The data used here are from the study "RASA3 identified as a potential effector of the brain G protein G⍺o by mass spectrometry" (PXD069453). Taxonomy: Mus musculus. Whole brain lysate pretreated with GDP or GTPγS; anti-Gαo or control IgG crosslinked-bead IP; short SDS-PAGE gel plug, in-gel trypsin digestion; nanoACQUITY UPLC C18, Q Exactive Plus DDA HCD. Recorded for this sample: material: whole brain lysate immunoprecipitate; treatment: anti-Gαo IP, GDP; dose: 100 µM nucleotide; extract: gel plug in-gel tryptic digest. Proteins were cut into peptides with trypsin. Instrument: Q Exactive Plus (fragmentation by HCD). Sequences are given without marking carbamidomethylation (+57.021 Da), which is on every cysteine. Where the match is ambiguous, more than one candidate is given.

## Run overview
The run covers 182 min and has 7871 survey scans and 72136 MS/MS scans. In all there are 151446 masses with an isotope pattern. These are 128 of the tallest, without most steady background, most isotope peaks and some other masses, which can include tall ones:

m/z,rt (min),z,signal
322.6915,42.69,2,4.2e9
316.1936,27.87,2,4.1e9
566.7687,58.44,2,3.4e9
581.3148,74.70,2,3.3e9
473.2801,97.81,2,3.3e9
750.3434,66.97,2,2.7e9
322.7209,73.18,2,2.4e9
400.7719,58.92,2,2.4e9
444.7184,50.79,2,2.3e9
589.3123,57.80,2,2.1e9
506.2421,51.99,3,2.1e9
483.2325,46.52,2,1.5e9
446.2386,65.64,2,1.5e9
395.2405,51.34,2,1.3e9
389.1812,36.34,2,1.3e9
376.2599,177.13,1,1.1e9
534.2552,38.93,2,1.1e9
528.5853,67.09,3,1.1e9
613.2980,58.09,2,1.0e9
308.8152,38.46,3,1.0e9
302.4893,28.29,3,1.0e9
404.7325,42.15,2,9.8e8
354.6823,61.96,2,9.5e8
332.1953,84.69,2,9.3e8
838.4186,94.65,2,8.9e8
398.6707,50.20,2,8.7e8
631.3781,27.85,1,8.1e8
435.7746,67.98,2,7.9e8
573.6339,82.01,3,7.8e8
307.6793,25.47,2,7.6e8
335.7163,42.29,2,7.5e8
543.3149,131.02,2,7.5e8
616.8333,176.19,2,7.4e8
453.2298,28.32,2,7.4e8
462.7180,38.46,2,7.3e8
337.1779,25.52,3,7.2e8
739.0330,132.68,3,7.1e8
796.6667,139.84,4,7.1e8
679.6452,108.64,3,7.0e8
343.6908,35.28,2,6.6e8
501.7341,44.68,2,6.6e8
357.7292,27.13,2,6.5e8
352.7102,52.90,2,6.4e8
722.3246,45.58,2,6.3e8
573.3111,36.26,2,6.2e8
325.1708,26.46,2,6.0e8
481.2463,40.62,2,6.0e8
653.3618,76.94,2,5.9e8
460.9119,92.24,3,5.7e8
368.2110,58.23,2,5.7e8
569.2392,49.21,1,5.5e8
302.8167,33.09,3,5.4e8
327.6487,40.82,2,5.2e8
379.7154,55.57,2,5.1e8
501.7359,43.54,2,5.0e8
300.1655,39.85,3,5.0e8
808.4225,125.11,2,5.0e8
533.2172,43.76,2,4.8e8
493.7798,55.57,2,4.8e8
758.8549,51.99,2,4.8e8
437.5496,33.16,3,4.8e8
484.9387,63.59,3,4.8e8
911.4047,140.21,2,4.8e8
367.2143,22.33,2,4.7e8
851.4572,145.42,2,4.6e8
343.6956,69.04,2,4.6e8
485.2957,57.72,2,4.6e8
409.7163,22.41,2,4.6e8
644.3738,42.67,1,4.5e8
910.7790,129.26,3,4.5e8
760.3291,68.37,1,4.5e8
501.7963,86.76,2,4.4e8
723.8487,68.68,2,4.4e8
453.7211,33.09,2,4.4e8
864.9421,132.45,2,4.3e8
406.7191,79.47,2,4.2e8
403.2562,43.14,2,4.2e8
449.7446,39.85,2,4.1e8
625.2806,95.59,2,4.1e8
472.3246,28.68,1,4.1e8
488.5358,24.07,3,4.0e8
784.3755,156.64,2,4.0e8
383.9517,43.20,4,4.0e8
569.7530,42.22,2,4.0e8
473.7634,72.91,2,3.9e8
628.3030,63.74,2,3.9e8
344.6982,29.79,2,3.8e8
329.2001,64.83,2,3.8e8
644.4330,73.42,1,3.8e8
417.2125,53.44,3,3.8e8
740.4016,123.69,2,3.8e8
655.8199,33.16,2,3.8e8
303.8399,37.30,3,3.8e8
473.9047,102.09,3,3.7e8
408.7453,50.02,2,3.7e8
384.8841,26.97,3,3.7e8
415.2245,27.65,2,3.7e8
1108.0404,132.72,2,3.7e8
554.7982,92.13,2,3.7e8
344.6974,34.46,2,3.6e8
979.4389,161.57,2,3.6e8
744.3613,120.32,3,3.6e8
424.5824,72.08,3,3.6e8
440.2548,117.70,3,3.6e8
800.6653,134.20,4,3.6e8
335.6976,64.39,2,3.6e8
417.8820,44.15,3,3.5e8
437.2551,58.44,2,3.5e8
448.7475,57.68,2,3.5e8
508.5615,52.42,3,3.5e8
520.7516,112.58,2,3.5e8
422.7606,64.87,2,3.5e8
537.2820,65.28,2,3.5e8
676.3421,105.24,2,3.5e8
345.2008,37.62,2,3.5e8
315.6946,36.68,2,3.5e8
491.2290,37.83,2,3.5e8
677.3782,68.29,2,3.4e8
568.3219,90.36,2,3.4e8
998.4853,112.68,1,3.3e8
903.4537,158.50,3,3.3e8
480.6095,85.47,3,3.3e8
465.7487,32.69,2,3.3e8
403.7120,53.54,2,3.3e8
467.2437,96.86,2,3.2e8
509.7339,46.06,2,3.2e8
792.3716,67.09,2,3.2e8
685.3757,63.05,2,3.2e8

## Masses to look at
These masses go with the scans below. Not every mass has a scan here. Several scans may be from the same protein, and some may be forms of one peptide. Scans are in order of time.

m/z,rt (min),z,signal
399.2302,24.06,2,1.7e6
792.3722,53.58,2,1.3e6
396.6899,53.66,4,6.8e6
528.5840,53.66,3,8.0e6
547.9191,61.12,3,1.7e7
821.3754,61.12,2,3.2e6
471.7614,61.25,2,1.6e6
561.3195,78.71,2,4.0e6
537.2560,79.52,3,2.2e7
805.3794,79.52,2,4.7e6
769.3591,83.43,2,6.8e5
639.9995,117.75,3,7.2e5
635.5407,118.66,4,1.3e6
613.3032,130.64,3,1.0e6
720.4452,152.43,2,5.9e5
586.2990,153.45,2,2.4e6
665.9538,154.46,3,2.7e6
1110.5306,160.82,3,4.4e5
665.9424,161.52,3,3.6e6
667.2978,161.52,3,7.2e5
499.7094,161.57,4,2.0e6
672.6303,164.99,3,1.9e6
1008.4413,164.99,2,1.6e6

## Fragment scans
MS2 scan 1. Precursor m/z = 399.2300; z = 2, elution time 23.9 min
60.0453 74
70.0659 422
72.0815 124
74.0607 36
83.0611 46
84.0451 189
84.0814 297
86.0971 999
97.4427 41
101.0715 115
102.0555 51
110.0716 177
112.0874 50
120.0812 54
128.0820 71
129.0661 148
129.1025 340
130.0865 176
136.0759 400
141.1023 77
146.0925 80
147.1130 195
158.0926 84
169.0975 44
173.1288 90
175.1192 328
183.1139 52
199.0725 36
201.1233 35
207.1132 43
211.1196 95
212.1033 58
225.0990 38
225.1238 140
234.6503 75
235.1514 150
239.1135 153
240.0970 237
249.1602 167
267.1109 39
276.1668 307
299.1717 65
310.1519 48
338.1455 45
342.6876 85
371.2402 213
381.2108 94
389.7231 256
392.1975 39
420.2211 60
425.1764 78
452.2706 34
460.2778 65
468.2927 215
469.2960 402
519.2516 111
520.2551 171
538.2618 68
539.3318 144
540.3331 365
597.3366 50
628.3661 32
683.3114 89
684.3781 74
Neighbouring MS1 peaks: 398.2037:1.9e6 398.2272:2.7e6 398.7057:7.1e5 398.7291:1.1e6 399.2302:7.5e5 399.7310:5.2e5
Rank 1: LSHEALK - very strong, 99%
Source protein: Carnitine O-palmitoyltransferase 1, liver isoform (Cpt1a, P97742)
Fragment ions:
86.0971	imm L/I
129.1025	y1-H2O
84.0814	imm K-NH3
147.1130	y1
84.0451	imm E-H2O
110.0716	imm H
130.0865	y1-NH3
520.2551	b5-H2O
173.1288	a2
342.6876	y6²⁺
425.1764	int SHEA
60.0453	imm S
538.2618	b5
299.1717	y5²⁺
460.2778	y4
183.1139	b2-H2O
102.0555	imm E
597.3366	y5
338.1455	int HEA
201.1233	b2

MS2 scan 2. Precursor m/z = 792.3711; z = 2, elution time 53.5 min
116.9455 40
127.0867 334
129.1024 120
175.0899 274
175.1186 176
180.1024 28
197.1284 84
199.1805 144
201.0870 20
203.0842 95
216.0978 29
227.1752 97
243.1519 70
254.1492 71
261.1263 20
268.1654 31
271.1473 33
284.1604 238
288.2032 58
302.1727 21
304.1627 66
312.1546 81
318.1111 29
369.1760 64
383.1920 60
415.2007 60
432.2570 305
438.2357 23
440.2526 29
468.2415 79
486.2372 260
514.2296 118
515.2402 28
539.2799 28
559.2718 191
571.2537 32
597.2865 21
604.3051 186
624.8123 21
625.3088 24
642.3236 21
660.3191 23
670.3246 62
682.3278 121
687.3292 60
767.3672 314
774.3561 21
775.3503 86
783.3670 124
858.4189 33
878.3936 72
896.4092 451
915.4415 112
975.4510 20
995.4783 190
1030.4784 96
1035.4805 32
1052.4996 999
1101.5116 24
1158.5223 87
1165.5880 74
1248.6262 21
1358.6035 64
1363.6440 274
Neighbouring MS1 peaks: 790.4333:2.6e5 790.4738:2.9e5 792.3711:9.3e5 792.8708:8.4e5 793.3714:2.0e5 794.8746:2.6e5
Rank 1: AMDTLGVEYGDKER - very strong, 99%
Source protein: Guanine nucleotide-binding protein G(o) subunit alpha (Gnao1, P18872)
Fragment ions:
1052.4996	y9
896.4092	y7
767.3672	y6
432.2570	y3
175.0899	a2
1363.6440	y12-H2O
995.4783	y8
604.3051	y5
175.1186	y1
783.3670	prec-H2O²⁺
682.3278	y12-H2O²⁺
514.2296	b5-H2O
203.0842	b2
1165.5880	y10
878.3936	y7-H2O
304.1627	y2
670.3246	b7-H2O
571.2537	b6-H2O
1035.4805	y9-NH3
318.1111	b3
625.3088	y11-NH3²⁺
1248.6262	y11-H2O
624.8123	y11-H2O²⁺

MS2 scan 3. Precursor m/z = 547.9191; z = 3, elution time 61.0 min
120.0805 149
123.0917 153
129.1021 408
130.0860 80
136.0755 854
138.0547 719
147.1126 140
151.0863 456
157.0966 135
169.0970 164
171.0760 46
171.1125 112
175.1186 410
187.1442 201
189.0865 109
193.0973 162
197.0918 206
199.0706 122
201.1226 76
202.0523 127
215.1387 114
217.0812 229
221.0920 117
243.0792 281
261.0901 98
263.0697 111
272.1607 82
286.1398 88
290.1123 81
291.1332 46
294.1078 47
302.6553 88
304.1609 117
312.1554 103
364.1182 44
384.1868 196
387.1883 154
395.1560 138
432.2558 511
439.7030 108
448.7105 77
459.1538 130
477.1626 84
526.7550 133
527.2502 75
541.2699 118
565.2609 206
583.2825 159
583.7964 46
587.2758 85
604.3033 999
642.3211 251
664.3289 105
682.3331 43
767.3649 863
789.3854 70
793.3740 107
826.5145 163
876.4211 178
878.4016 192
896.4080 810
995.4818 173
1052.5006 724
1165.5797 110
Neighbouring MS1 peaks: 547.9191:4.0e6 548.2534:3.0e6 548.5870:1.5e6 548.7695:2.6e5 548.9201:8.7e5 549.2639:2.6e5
Compared with scan 2, this peptide measures about 58.01 Da heavier. The peaks in common include scan 2's y2, y3, y5, y6, y7, y8, y9 and y10. Shifted by that mass: scan 2's b2 to 261.0901.
Rank 1: [Acetyl]-AM[Oxidation]DTLGVEYGDKER - strong, 85%
Source protein: Guanine nucleotide-binding protein G(o) subunit alpha (Gnao1, P18872)
Fragment ions:
604.3033	y5
767.3649	y6
136.0755	imm Y
896.4080	y7
1052.5006	y9
432.2558	y3
175.1186	y1
129.1021	int GV-CO
243.0792	b2-H2O
217.0812	int DT
197.0918	b2-CH4SO
187.1442	int TL-CO
384.1868	y6²⁺
878.4016	y7-H2O
995.4818	y8
193.0973	int YG-CO
387.1883	int DTLG
157.0966	int GV
526.7550	y9²⁺
459.1538	b4-H2O
199.0706	int DT-H2O
304.1609	y2
221.0920	int YG
215.1387	int TL
171.1125	int LG
263.0697	int M[Oxidation]D
1165.5797	y10
189.0865	int DT-CO
439.7030	y7-H2O²⁺
261.0901	b2
286.1398	int GVE
302.6553	y5²⁺
587.2758	y5-NH3
477.1626	b4
272.1607	int TLG
448.7105	y7²⁺
364.1182	int M[Oxidation]DT
682.3331	y12-H2O²⁺

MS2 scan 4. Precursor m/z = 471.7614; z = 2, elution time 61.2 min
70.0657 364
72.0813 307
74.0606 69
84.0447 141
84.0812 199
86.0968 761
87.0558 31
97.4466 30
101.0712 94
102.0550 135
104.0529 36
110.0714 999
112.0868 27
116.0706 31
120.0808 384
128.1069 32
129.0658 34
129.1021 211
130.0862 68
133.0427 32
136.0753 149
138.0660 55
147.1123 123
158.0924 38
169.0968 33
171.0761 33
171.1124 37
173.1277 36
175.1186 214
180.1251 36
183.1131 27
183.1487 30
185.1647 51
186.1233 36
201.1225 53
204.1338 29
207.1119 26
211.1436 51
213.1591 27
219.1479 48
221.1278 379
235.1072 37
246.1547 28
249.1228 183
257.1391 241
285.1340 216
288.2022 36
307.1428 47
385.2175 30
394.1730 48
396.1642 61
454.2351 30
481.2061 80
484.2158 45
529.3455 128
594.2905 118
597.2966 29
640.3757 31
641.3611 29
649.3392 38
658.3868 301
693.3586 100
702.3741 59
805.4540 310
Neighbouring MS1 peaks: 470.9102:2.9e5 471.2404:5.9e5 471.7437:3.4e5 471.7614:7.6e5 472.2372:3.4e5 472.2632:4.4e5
Rank 1: HFEGLIAR - very strong, 99%
Source protein: Exocyst complex component 1 (Exoc1, Q8R3S6)
Fragment ions:
110.0714	imm H
86.0968	imm L/I
120.0808	imm F
805.4540	y7
658.3868	y6
257.1391	a2
285.1340	b2
175.1186	y1
84.0447	imm E-H2O
102.0550	imm E
529.3455	y5
396.1642	b3-H2O
158.0924	y1-NH3
171.1124	int GL
640.3757	y6-H2O
641.3611	y6-NH3
246.1547	y2
112.0868	imm R-NH3

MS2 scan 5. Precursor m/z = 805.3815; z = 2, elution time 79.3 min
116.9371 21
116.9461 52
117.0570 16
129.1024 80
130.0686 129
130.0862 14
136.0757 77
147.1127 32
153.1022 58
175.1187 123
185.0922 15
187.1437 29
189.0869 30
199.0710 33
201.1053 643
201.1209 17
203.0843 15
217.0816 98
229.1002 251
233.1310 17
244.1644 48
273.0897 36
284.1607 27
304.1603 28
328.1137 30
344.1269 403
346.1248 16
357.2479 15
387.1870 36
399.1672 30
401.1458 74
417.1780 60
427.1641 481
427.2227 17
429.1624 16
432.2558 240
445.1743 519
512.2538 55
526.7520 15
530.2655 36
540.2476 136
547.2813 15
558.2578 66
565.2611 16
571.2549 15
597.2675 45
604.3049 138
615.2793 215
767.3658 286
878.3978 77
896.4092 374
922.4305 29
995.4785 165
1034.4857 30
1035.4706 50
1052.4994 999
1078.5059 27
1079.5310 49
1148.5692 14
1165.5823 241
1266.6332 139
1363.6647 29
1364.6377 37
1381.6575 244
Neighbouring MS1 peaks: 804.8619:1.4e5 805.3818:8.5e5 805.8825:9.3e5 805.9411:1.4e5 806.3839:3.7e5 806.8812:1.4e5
Against scan 2, this peptide measures about 26.02 Da heavier. Recurring here: that scan's y2, y3, y5, y6, y7, y8, y9 and y10. Shifted by that mass: that scan's b2 to 229.1002, b3 to 344.1269.
Rank 1: [Delta:H(2)C(2)]-AMDTLGVEYGDKER - strong, 90%
Source protein: Guanine nucleotide-binding protein G(o) subunit alpha (Gnao1, P18872)
Fragment ions:
1052.4994	y9
201.1053	a2
445.1743	b4
427.1641	b4-H2O
344.1269	b3
896.4092	y7
767.3658	y6
229.1002	b2
1381.6575	y12
1165.5823	y10
432.2558	y3
615.2793	b6
995.4785	y8
1266.6332	y11
604.3049	y5
540.2476	b5-H2O
175.1187	y1
217.0816	int DT
878.3978	y7-H2O
136.0757	imm Y
558.2578	b5
417.1780	a4
1035.4706	y9-NH3
597.2675	b6-H2O
1364.6377	y12-NH3
387.1870	int DTLG
530.2655	a5
199.0710	int DT-H2O
1034.4857	y9-H2O
189.0869	int DT-CO
304.1603	y2
526.7520	y9²⁺
547.2813	y4

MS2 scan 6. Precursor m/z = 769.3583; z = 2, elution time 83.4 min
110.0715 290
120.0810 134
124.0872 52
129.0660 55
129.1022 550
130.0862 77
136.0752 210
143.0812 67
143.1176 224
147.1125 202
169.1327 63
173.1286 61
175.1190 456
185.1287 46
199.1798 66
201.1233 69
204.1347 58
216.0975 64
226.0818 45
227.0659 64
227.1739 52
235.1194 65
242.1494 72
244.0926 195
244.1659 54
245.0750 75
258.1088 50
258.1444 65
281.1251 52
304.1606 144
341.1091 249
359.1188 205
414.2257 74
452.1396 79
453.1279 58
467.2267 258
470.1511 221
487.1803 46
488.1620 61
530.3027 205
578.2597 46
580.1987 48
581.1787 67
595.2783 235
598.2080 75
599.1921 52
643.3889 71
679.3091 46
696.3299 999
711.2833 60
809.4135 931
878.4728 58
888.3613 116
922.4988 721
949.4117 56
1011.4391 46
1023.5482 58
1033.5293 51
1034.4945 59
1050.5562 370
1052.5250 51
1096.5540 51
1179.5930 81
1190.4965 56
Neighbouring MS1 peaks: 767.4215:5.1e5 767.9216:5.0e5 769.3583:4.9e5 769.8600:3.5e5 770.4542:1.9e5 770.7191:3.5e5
Rank 1: EDNEQLLTQYER - very strong, 99%
Source protein: C-Jun-amino-terminal kinase-interacting protein 3 (Mapk8ip3, Q9ESN9)
Fragment ions:
696.3299	y5
809.4135	y6
922.4988	y7
175.1190	y1
1050.5562	y8
467.2267	y3
341.1091	b3-H2O
595.2783	y4
470.1511	b4-H2O
136.0752	imm Y
359.1188	b3
244.0926	int NE
304.1606	y2
1179.5930	y9
598.2080	b5-H2O
245.0750	b2
242.1494	int QL
199.1798	int LL-CO
216.0975	int NE-CO
227.0659	b2-H2O
488.1620	b4
599.1921	b5-NH3
227.1739	int LL
1033.5293	y8-NH3
258.1088	int EQ
578.2597	y4-NH3
487.1803	int DNEQ
679.3091	y5-NH3
226.0818	int NE-H2O

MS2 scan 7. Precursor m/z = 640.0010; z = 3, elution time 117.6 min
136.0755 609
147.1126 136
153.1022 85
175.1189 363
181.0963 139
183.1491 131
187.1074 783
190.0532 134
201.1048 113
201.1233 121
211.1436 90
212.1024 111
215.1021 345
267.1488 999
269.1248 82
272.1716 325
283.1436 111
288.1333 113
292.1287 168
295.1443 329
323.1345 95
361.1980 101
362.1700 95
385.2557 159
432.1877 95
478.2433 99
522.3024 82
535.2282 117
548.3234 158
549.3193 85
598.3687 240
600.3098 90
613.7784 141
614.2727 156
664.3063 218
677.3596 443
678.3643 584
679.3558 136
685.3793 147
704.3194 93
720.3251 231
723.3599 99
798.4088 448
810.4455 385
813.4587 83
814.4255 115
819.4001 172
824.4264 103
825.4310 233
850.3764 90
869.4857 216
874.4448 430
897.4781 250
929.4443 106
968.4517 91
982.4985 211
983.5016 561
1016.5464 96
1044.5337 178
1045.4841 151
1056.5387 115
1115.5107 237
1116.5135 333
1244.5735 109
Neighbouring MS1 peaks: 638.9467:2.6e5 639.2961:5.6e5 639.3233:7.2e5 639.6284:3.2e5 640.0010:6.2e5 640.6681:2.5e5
Rank 1: ERPTSLNVFPLADGM[Oxidation]VR - strong, 90%
Source protein: C-Jun-amino-terminal kinase-interacting protein 3 (Mapk8ip3, Q9ESN9)
Fragment ions:
798.4088	b7
874.4448	y8
810.4455	y8-CH4SO
175.1189	y1
897.4781	b8
664.3063	y6
869.4857	a8
288.1333	y5-H2O²⁺
478.2433	y4
600.3098	y6-CH4SO
269.1248	b2-NH3

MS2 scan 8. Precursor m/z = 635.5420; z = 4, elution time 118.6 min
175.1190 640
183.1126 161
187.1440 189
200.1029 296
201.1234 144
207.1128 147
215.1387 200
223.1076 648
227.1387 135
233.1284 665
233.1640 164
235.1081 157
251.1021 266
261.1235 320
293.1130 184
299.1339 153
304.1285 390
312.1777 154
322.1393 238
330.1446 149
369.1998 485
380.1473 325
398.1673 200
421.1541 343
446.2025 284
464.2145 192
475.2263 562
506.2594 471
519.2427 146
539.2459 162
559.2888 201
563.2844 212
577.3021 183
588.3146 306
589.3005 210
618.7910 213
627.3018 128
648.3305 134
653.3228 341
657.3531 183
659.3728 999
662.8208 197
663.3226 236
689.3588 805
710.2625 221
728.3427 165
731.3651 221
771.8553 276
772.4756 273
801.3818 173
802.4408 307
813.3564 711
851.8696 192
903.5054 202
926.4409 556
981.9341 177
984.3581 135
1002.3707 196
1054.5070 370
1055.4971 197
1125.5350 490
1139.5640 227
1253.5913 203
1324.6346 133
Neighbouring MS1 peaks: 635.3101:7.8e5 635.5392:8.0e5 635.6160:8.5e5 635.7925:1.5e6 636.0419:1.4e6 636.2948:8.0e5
Rank 1: AASSFIPYCSMAQAQLCFHGHR - very strong, 99%
Source protein: C-Jun-amino-terminal kinase-interacting protein 3 (Mapk8ip3, Q9ESN9)
Fragment ions:
813.3564	y6
175.1190	y1
926.4409	y7
1125.5350	y9
369.1998	y3
506.2594	y4
304.1285	int SSF-H2O
1054.5070	y8
421.1541	int PYC
653.3228	y5
446.2025	b5-H2O
771.8553	y13²⁺
322.1393	int SSF
663.3226	y11²⁺ 13C
710.2625	int PYCSMA
618.7910	y10-NH3²⁺
1253.5913	y10
559.2888	b6-H2O
662.8208	y11²⁺
464.2145	b5
851.8696	y14²⁺
577.3021	b6
981.9341	y16²⁺
728.3427	y12²⁺
312.1777	y2
299.1339	b4-H2O
519.2427	y8-NH3²⁺
1324.6346	y11
627.3018	y10²⁺

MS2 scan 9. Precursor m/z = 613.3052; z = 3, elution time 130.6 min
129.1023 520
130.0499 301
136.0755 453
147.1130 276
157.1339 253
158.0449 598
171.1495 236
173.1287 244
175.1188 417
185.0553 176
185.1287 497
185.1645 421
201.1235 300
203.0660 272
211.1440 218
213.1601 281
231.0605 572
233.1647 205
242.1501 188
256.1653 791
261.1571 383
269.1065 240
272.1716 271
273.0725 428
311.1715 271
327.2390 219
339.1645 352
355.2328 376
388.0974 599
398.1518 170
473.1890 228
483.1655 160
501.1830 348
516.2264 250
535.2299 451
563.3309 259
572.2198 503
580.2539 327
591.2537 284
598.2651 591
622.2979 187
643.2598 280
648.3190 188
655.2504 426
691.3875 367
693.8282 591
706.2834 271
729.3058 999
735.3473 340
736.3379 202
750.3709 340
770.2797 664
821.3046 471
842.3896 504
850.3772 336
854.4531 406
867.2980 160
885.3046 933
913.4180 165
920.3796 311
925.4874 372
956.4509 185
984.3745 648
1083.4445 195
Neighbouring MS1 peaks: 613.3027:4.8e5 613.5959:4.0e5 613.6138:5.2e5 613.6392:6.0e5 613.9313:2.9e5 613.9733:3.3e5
Rank 1: MHESLKLFDSICNNK as its M+2 isotope - strong, 90%
Source protein: a variant or close relative of Guanine nucleotide-binding protein G(o) subunit alpha (Gnao1, P18872)
Fragment ions:
598.2651	b5
129.1023	y1-H2O
535.2299	y4
261.1571	y2
735.3473	y6
850.3772	y7
580.2539	b5-H2O
147.1130	y1
269.1065	b2
648.3190	y5
398.1518	b3

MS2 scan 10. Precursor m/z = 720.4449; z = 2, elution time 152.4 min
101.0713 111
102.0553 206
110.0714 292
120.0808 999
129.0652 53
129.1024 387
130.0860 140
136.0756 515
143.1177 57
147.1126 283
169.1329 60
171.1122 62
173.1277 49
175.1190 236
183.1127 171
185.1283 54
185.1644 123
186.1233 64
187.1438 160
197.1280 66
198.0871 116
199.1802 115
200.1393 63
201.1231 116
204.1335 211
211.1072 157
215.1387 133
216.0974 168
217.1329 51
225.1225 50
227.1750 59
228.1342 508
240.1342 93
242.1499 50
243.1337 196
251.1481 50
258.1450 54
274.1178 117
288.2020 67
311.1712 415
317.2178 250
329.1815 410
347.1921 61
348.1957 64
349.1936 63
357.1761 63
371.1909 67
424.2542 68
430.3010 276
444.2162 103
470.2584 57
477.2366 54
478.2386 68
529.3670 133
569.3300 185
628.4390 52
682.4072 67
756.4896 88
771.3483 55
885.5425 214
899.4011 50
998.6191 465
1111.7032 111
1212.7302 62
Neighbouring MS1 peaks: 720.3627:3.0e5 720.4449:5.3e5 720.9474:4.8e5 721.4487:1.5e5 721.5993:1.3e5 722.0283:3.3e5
Rank 1: INTILEQVVILGK - very strong, 99%
Source protein: Glutamate receptor 3 (Gria3, Q9Z2W9)
Fragment ions:
228.1342	b2
998.6191	y9
311.1712	b3-H2O
329.1815	b3
129.1024	y1-H2O
147.1126	y1
430.3010	y4
317.2178	y3
885.5425	y8
204.1335	y2
102.0553	imm E
211.1072	b2-NH3
130.0860	y1-NH3
529.3670	y5
101.0713	imm Q
1111.7032	y10
756.4896	y7
424.2542	b4-H2O
371.1909	int LEQ
186.1233	y2-H2O
200.1393	a2
357.1761	int EQV
470.2584	int LEQV
628.4390	y6

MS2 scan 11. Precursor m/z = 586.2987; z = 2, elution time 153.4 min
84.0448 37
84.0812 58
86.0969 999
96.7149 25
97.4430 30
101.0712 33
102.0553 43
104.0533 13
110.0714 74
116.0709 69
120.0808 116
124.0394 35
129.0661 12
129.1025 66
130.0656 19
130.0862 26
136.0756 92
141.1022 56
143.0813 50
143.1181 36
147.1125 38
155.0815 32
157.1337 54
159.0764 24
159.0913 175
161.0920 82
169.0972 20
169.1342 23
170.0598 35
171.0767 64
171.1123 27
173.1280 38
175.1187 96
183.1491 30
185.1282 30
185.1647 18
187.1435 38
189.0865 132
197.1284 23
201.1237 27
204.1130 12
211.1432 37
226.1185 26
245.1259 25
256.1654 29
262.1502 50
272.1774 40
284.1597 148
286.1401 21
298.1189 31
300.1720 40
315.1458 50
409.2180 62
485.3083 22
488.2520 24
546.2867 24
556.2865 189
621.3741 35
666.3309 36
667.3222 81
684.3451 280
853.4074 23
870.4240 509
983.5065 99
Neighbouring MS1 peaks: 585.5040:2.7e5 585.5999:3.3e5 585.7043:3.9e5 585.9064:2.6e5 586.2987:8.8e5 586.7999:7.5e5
Rank 1: STIWQFFSR - very strong, 99%
Source protein: C-Jun-amino-terminal kinase-interacting protein 3 (Mapk8ip3, Q9ESN9)
Fragment ions:
86.0969	imm L/I
870.4240	y6
684.3451	y5
556.2865	y4
159.0913	imm W
284.1597	b3-H2O
189.0865	b2
120.0808	imm F
983.5065	y7
175.1187	y1
161.0920	a2
667.3222	y5-NH3
171.0767	b2-H2O
409.2180	y3
315.1458	int WQ
262.1502	y2
300.1720	int IW
272.1774	int IW-CO
84.0448	imm Q-NH3
666.3309	y5-H2O
101.0712	imm Q
245.1259	y2-NH3
488.2520	b4

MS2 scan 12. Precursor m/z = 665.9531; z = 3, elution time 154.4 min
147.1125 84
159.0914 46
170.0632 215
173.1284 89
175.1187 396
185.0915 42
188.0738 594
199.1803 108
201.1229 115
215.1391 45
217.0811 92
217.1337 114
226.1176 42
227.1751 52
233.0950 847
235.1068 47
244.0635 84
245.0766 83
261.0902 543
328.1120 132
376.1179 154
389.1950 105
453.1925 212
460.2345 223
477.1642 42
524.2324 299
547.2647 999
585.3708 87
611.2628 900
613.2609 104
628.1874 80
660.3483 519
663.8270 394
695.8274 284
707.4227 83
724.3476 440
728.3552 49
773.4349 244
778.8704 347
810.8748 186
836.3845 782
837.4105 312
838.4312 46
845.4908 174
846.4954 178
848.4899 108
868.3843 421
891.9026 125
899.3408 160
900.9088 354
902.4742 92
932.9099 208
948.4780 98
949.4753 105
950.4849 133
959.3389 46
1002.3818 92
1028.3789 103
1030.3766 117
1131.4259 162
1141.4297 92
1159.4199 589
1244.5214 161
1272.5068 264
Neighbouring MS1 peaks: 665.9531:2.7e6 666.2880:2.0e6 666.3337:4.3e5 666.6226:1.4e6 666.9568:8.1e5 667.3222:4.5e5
Rank 1: MEDTEPFSAELLSAMM[Oxidation]R + a sodium ion in place of a proton (+21.982 Da) (site open) - weak, 50%; alternatively MEDTEPFSAELLSAM[Oxidation]MR + a sodium ion in place of a proton (+21.982 Da) (site open) - weak, 40%
Source protein: Guanine nucleotide-binding protein G(o) subunit alpha (Gnao1, P18872)
Fragment ions, assuming the first:
547.2647	y5-CH4SO
611.2628	y5
233.0950	a2
836.3845	y15-CH4SO²⁺
1159.4199	b10
261.0902	b2
660.3483	y6-CH4SO
724.3476	y6
868.3843	y15²⁺
175.1187	y1
900.9088	y16-CH4SO²⁺
778.8704	y14-CH4SO²⁺
524.2324	y4
1272.5068	b11
773.4349	y7-CH4SO
460.2345	y4-CH4SO
453.1925	y3
932.9099	y16²⁺
810.8748	y14²⁺
1131.4259	a10
376.1179	b3
1030.3766	b9
201.1229	int LS
199.1803	int LL-CO
389.1950	y3-CH4SO
1002.3818	a9
217.0811	int DT
902.4742	y8-CH4SO
173.1284	int LS-CO
245.0766	int ED
628.1874	b5
227.1751	int LL
235.1068	int FS
959.3389	b8
477.1642	b4

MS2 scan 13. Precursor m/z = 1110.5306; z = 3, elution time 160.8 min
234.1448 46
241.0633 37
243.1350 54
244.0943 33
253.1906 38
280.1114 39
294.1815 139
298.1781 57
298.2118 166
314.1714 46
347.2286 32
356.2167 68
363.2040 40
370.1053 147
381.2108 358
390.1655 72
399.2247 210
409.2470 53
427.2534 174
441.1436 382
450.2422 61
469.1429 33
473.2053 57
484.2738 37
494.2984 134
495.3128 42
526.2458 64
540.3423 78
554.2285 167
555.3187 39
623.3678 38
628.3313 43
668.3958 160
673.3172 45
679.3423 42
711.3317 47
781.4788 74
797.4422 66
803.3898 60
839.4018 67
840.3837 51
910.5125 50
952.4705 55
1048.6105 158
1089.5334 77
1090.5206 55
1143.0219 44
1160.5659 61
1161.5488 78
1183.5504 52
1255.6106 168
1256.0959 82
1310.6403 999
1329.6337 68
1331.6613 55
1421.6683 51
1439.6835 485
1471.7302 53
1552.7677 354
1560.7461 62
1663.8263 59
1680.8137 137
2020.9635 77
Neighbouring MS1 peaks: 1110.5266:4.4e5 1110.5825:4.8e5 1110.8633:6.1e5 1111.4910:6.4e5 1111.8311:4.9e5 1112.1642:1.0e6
Rank 1: SPLTICFPEYTGPSAFTEAVAHIQGQYESK as its M+1 isotope - very weak, 30%; alternatively SPLTICFPEYTGPSAFTEAVAHIQ[Deamidated]GQYESK - very weak, 20%
Source protein: a variant or close relative of Guanine nucleotide-binding protein G(o) subunit alpha (Gnao1, P18872), if the peptide is right
Fragment ions, assuming the first:
381.2108	b4-H2O
399.2247	b4
1255.6106	y23²⁺
494.2984	b5-H2O
1089.5334	y9
390.1655	int PEY
1329.6337	b25-NH3²⁺
839.4018	y7
526.2458	y4
1560.7461	y14
1160.5659	y10
298.1781	b3
952.4705	y8
711.3317	y6
234.1448	y2

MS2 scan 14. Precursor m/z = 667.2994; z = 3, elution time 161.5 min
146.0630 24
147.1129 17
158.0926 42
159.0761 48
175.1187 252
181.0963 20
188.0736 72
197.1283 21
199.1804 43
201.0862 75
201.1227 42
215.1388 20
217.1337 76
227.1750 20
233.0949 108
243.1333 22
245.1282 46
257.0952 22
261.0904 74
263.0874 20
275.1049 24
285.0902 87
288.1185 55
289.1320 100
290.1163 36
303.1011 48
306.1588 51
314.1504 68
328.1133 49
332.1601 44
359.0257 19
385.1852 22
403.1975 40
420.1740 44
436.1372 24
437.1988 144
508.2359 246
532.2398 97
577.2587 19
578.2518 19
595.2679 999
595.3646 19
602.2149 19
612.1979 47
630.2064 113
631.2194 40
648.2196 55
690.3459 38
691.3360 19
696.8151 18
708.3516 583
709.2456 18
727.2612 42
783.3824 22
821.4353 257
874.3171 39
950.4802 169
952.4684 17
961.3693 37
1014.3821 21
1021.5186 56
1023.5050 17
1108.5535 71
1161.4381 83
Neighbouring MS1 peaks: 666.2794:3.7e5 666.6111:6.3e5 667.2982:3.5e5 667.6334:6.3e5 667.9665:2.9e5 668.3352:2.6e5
Rank 1: [Delta:H(2)C(2)]-M[Oxidation]EDTEPFSAELLSAMMR - strong, 85%
Source protein: Guanine nucleotide-binding protein G(o) subunit alpha (Gnao1, P18872)
Fragment ions:
595.2679	y5
708.3516	y6
821.4353	y7
175.1187	y1
508.2359	y4
950.4802	y8
437.1988	y3
630.2064	b5-H2O
289.1320	y2-NH3
532.2398	int PFSAE
285.0902	b2-H2O
1161.4381	b10-H2O
217.1337	int PF-CO
201.0862	int AE
1108.5535	y10
314.1504	int PFS-H2O
1021.5186	y9
288.1185	int SAE
648.2196	b5
306.1588	y2
303.1011	b2
159.0761	int SA
245.1282	int PF
420.1740	y3-NH3
332.1601	int PFS
199.1804	int LL-CO
201.1227	int LS
158.0926	y1-NH3
727.2612	b6-H2O
403.1975	int PFSA
690.3459	y6-H2O
290.1163	int SAM
146.0630	a1
275.1049	a2
243.1333	int EL
215.1388	int EL-CO
227.1750	int LL
263.0874	int MM
577.2587	y5-H2O

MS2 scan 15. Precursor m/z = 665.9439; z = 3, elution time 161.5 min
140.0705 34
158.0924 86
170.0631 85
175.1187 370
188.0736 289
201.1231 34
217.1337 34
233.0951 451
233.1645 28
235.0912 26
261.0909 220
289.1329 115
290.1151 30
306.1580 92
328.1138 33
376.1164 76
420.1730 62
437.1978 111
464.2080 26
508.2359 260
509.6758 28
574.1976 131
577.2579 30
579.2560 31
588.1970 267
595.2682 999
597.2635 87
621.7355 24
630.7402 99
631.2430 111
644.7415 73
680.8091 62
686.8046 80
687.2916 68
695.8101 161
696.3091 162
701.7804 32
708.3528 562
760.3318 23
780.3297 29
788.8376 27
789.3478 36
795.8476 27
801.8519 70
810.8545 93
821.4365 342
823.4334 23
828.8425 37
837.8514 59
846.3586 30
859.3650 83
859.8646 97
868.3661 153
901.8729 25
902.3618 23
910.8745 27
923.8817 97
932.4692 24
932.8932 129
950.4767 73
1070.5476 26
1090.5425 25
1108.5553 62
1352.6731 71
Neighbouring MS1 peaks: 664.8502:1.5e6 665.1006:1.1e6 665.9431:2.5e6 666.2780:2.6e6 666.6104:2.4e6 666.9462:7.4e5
Relative to scan 14, this peptide measures about 4.07 Da lighter. Shared peaks include scan 14's y2, y3, y4, y5, y6, y7, y8 and y10.
Rank 1: MEDTEPFSAELLSAMMR with a calcium ion in place of two protons (+37.947 Da); the site is not settled - strong, 90%
Source protein: Guanine nucleotide-binding protein G(o) subunit alpha (Gnao1, P18872)
Fragment ions:
595.2682	y5
708.3528	y6
233.0951	a2
175.1187	y1
821.4365	y7
508.2359	y4
261.0909	b2
868.3661	y15²⁺
932.8932	y16²⁺
289.1329	y2-NH3
437.1978	y3
923.8817	y16-H2O²⁺
859.8646	y15-NH3²⁺
810.8545	y14²⁺
306.1580	y2
158.0924	y1-NH3
859.3650	y15-H2O²⁺
376.1164	b3
950.4767	y8
1352.6731	y12
801.8519	y14-H2O²⁺
1108.5553	y10
420.1730	y3-NH3
201.1231	int LS
577.2579	y5-H2O
290.1151	int SAM
1090.5425	y10-H2O
932.4692	y8-H2O
760.3318	y13²⁺

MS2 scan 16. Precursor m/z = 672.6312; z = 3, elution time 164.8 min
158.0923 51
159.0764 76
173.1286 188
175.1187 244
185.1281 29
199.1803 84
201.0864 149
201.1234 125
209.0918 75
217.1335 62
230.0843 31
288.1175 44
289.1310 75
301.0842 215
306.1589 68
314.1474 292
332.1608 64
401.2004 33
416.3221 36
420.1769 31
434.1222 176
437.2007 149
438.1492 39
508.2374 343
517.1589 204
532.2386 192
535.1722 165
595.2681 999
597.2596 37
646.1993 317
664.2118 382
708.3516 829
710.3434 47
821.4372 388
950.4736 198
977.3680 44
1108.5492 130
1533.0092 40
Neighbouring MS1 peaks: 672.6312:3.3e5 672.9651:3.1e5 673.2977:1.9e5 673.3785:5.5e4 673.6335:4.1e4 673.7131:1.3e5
Relative to scan 14, this peptide measures about 16.00 Da heavier. Recurring here: scan 14's y2, y3, y4, y5, y6, y7, y8 and y10. Moved by the same mass: that scan's b5 to 664.2118.
Rank 1: [Acetyl]-M[Oxidation]EDTEPFSAELLSAMMR - strong, 90%
Source protein: Guanine nucleotide-binding protein G(o) subunit alpha (Gnao1, P18872)
Fragment ions:
595.2681	y5
708.3516	y6
821.4372	y7
664.2118	b5
508.2374	y4
646.1993	b5-H2O
314.1474	int PFS-H2O
175.1187	y1
301.0842	b2-H2O
517.1589	b4-H2O
950.4736	y8
532.2386	int PFSAE
173.1286	int LS-CO
434.1222	b3
535.1722	b4
201.0864	int AE
437.2007	y3
1108.5492	y10
201.1234	int LS
159.0764	int SA
289.1310	y2-NH3
306.1589	y2
332.1608	int PFS
158.0923	y1-NH3
288.1175	int SAE
401.2004	int SAEL
420.1769	y3-NH3

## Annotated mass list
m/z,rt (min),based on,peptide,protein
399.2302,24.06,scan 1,LSHEALK,Cpt1a
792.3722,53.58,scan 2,AMDTLGVEYGDKER,Gnao1
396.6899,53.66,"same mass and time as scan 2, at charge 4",AMDTLGVEYGDKER,Gnao1
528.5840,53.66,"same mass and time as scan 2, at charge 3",AMDTLGVEYGDKER,Gnao1
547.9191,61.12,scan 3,[Acetyl]-AM[Oxidation]DTLGVEYGDKER,Gnao1
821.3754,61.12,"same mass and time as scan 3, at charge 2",[Acetyl]-AM[Oxidation]DTLGVEYGDKER,Gnao1
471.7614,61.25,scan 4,HFEGLIAR,Exoc1
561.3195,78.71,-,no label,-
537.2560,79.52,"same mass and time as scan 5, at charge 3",[Delta:H(2)C(2)]-AMDTLGVEYGDKER,Gnao1
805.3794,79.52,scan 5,[Delta:H(2)C(2)]-AMDTLGVEYGDKER,Gnao1
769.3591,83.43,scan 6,EDNEQLLTQYER,Mapk8ip3
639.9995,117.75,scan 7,ERPTSLNVFPLADGM[Oxidation]VR,Mapk8ip3
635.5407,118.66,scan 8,AASSFIPYCSMAQAQLCFHGHR,Mapk8ip3
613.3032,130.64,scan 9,MHESLKLFDSICNNK as its M+2 isotope,a variant or close relative of Gnao1
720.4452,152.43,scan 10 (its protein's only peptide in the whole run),INTILEQVVILGK,Gria3 (rests on one peptide)
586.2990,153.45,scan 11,STIWQFFSR,Mapk8ip3
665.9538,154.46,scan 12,"MEDTEPFSAELLSAMM[Oxidation]R, carrying a sodium ion in place of a proton (+21.982 Da) at an undetermined site (site uncertain)",Gnao1
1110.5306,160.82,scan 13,SPLTICFPEYTGPSAFTEAVAHIQGQYESK as its M+1 isotope (only a guess),"a variant or close relative of Gnao1, if the peptide is right"
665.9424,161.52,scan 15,MEDTEPFSAELLSAMMR + a calcium ion in place of two protons (+37.947 Da) (site open),Gnao1
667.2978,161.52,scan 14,[Delta:H(2)C(2)]-M[Oxidation]EDTEPFSAELLSAMMR,Gnao1
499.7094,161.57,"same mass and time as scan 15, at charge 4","MEDTEPFSAELLSAMMR plus a calcium ion in place of two protons (+37.947 Da), site not determined",Gnao1
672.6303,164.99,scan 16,[Acetyl]-M[Oxidation]EDTEPFSAELLSAMMR,Gnao1
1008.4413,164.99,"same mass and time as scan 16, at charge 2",[Acetyl]-M[Oxidation]EDTEPFSAELLSAMMR,Gnao1

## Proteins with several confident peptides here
- Scans 2, 3, 5, 9, 12, 14, 15 and 16: 3 peptides of Guanine nucleotide-binding protein G(o) subunit alpha (Gnao1, P18872) or of its close relatives. Scan 13 may belong here too.
- Scans 6, 7, 8 and 11: 4 peptides of C-Jun-amino-terminal kinase-interacting protein 3 (Mapk8ip3, Q9ESN9). These scans cover residues 85-96, 204-220, 571-579 and 1216-1237 of its 1337 residues.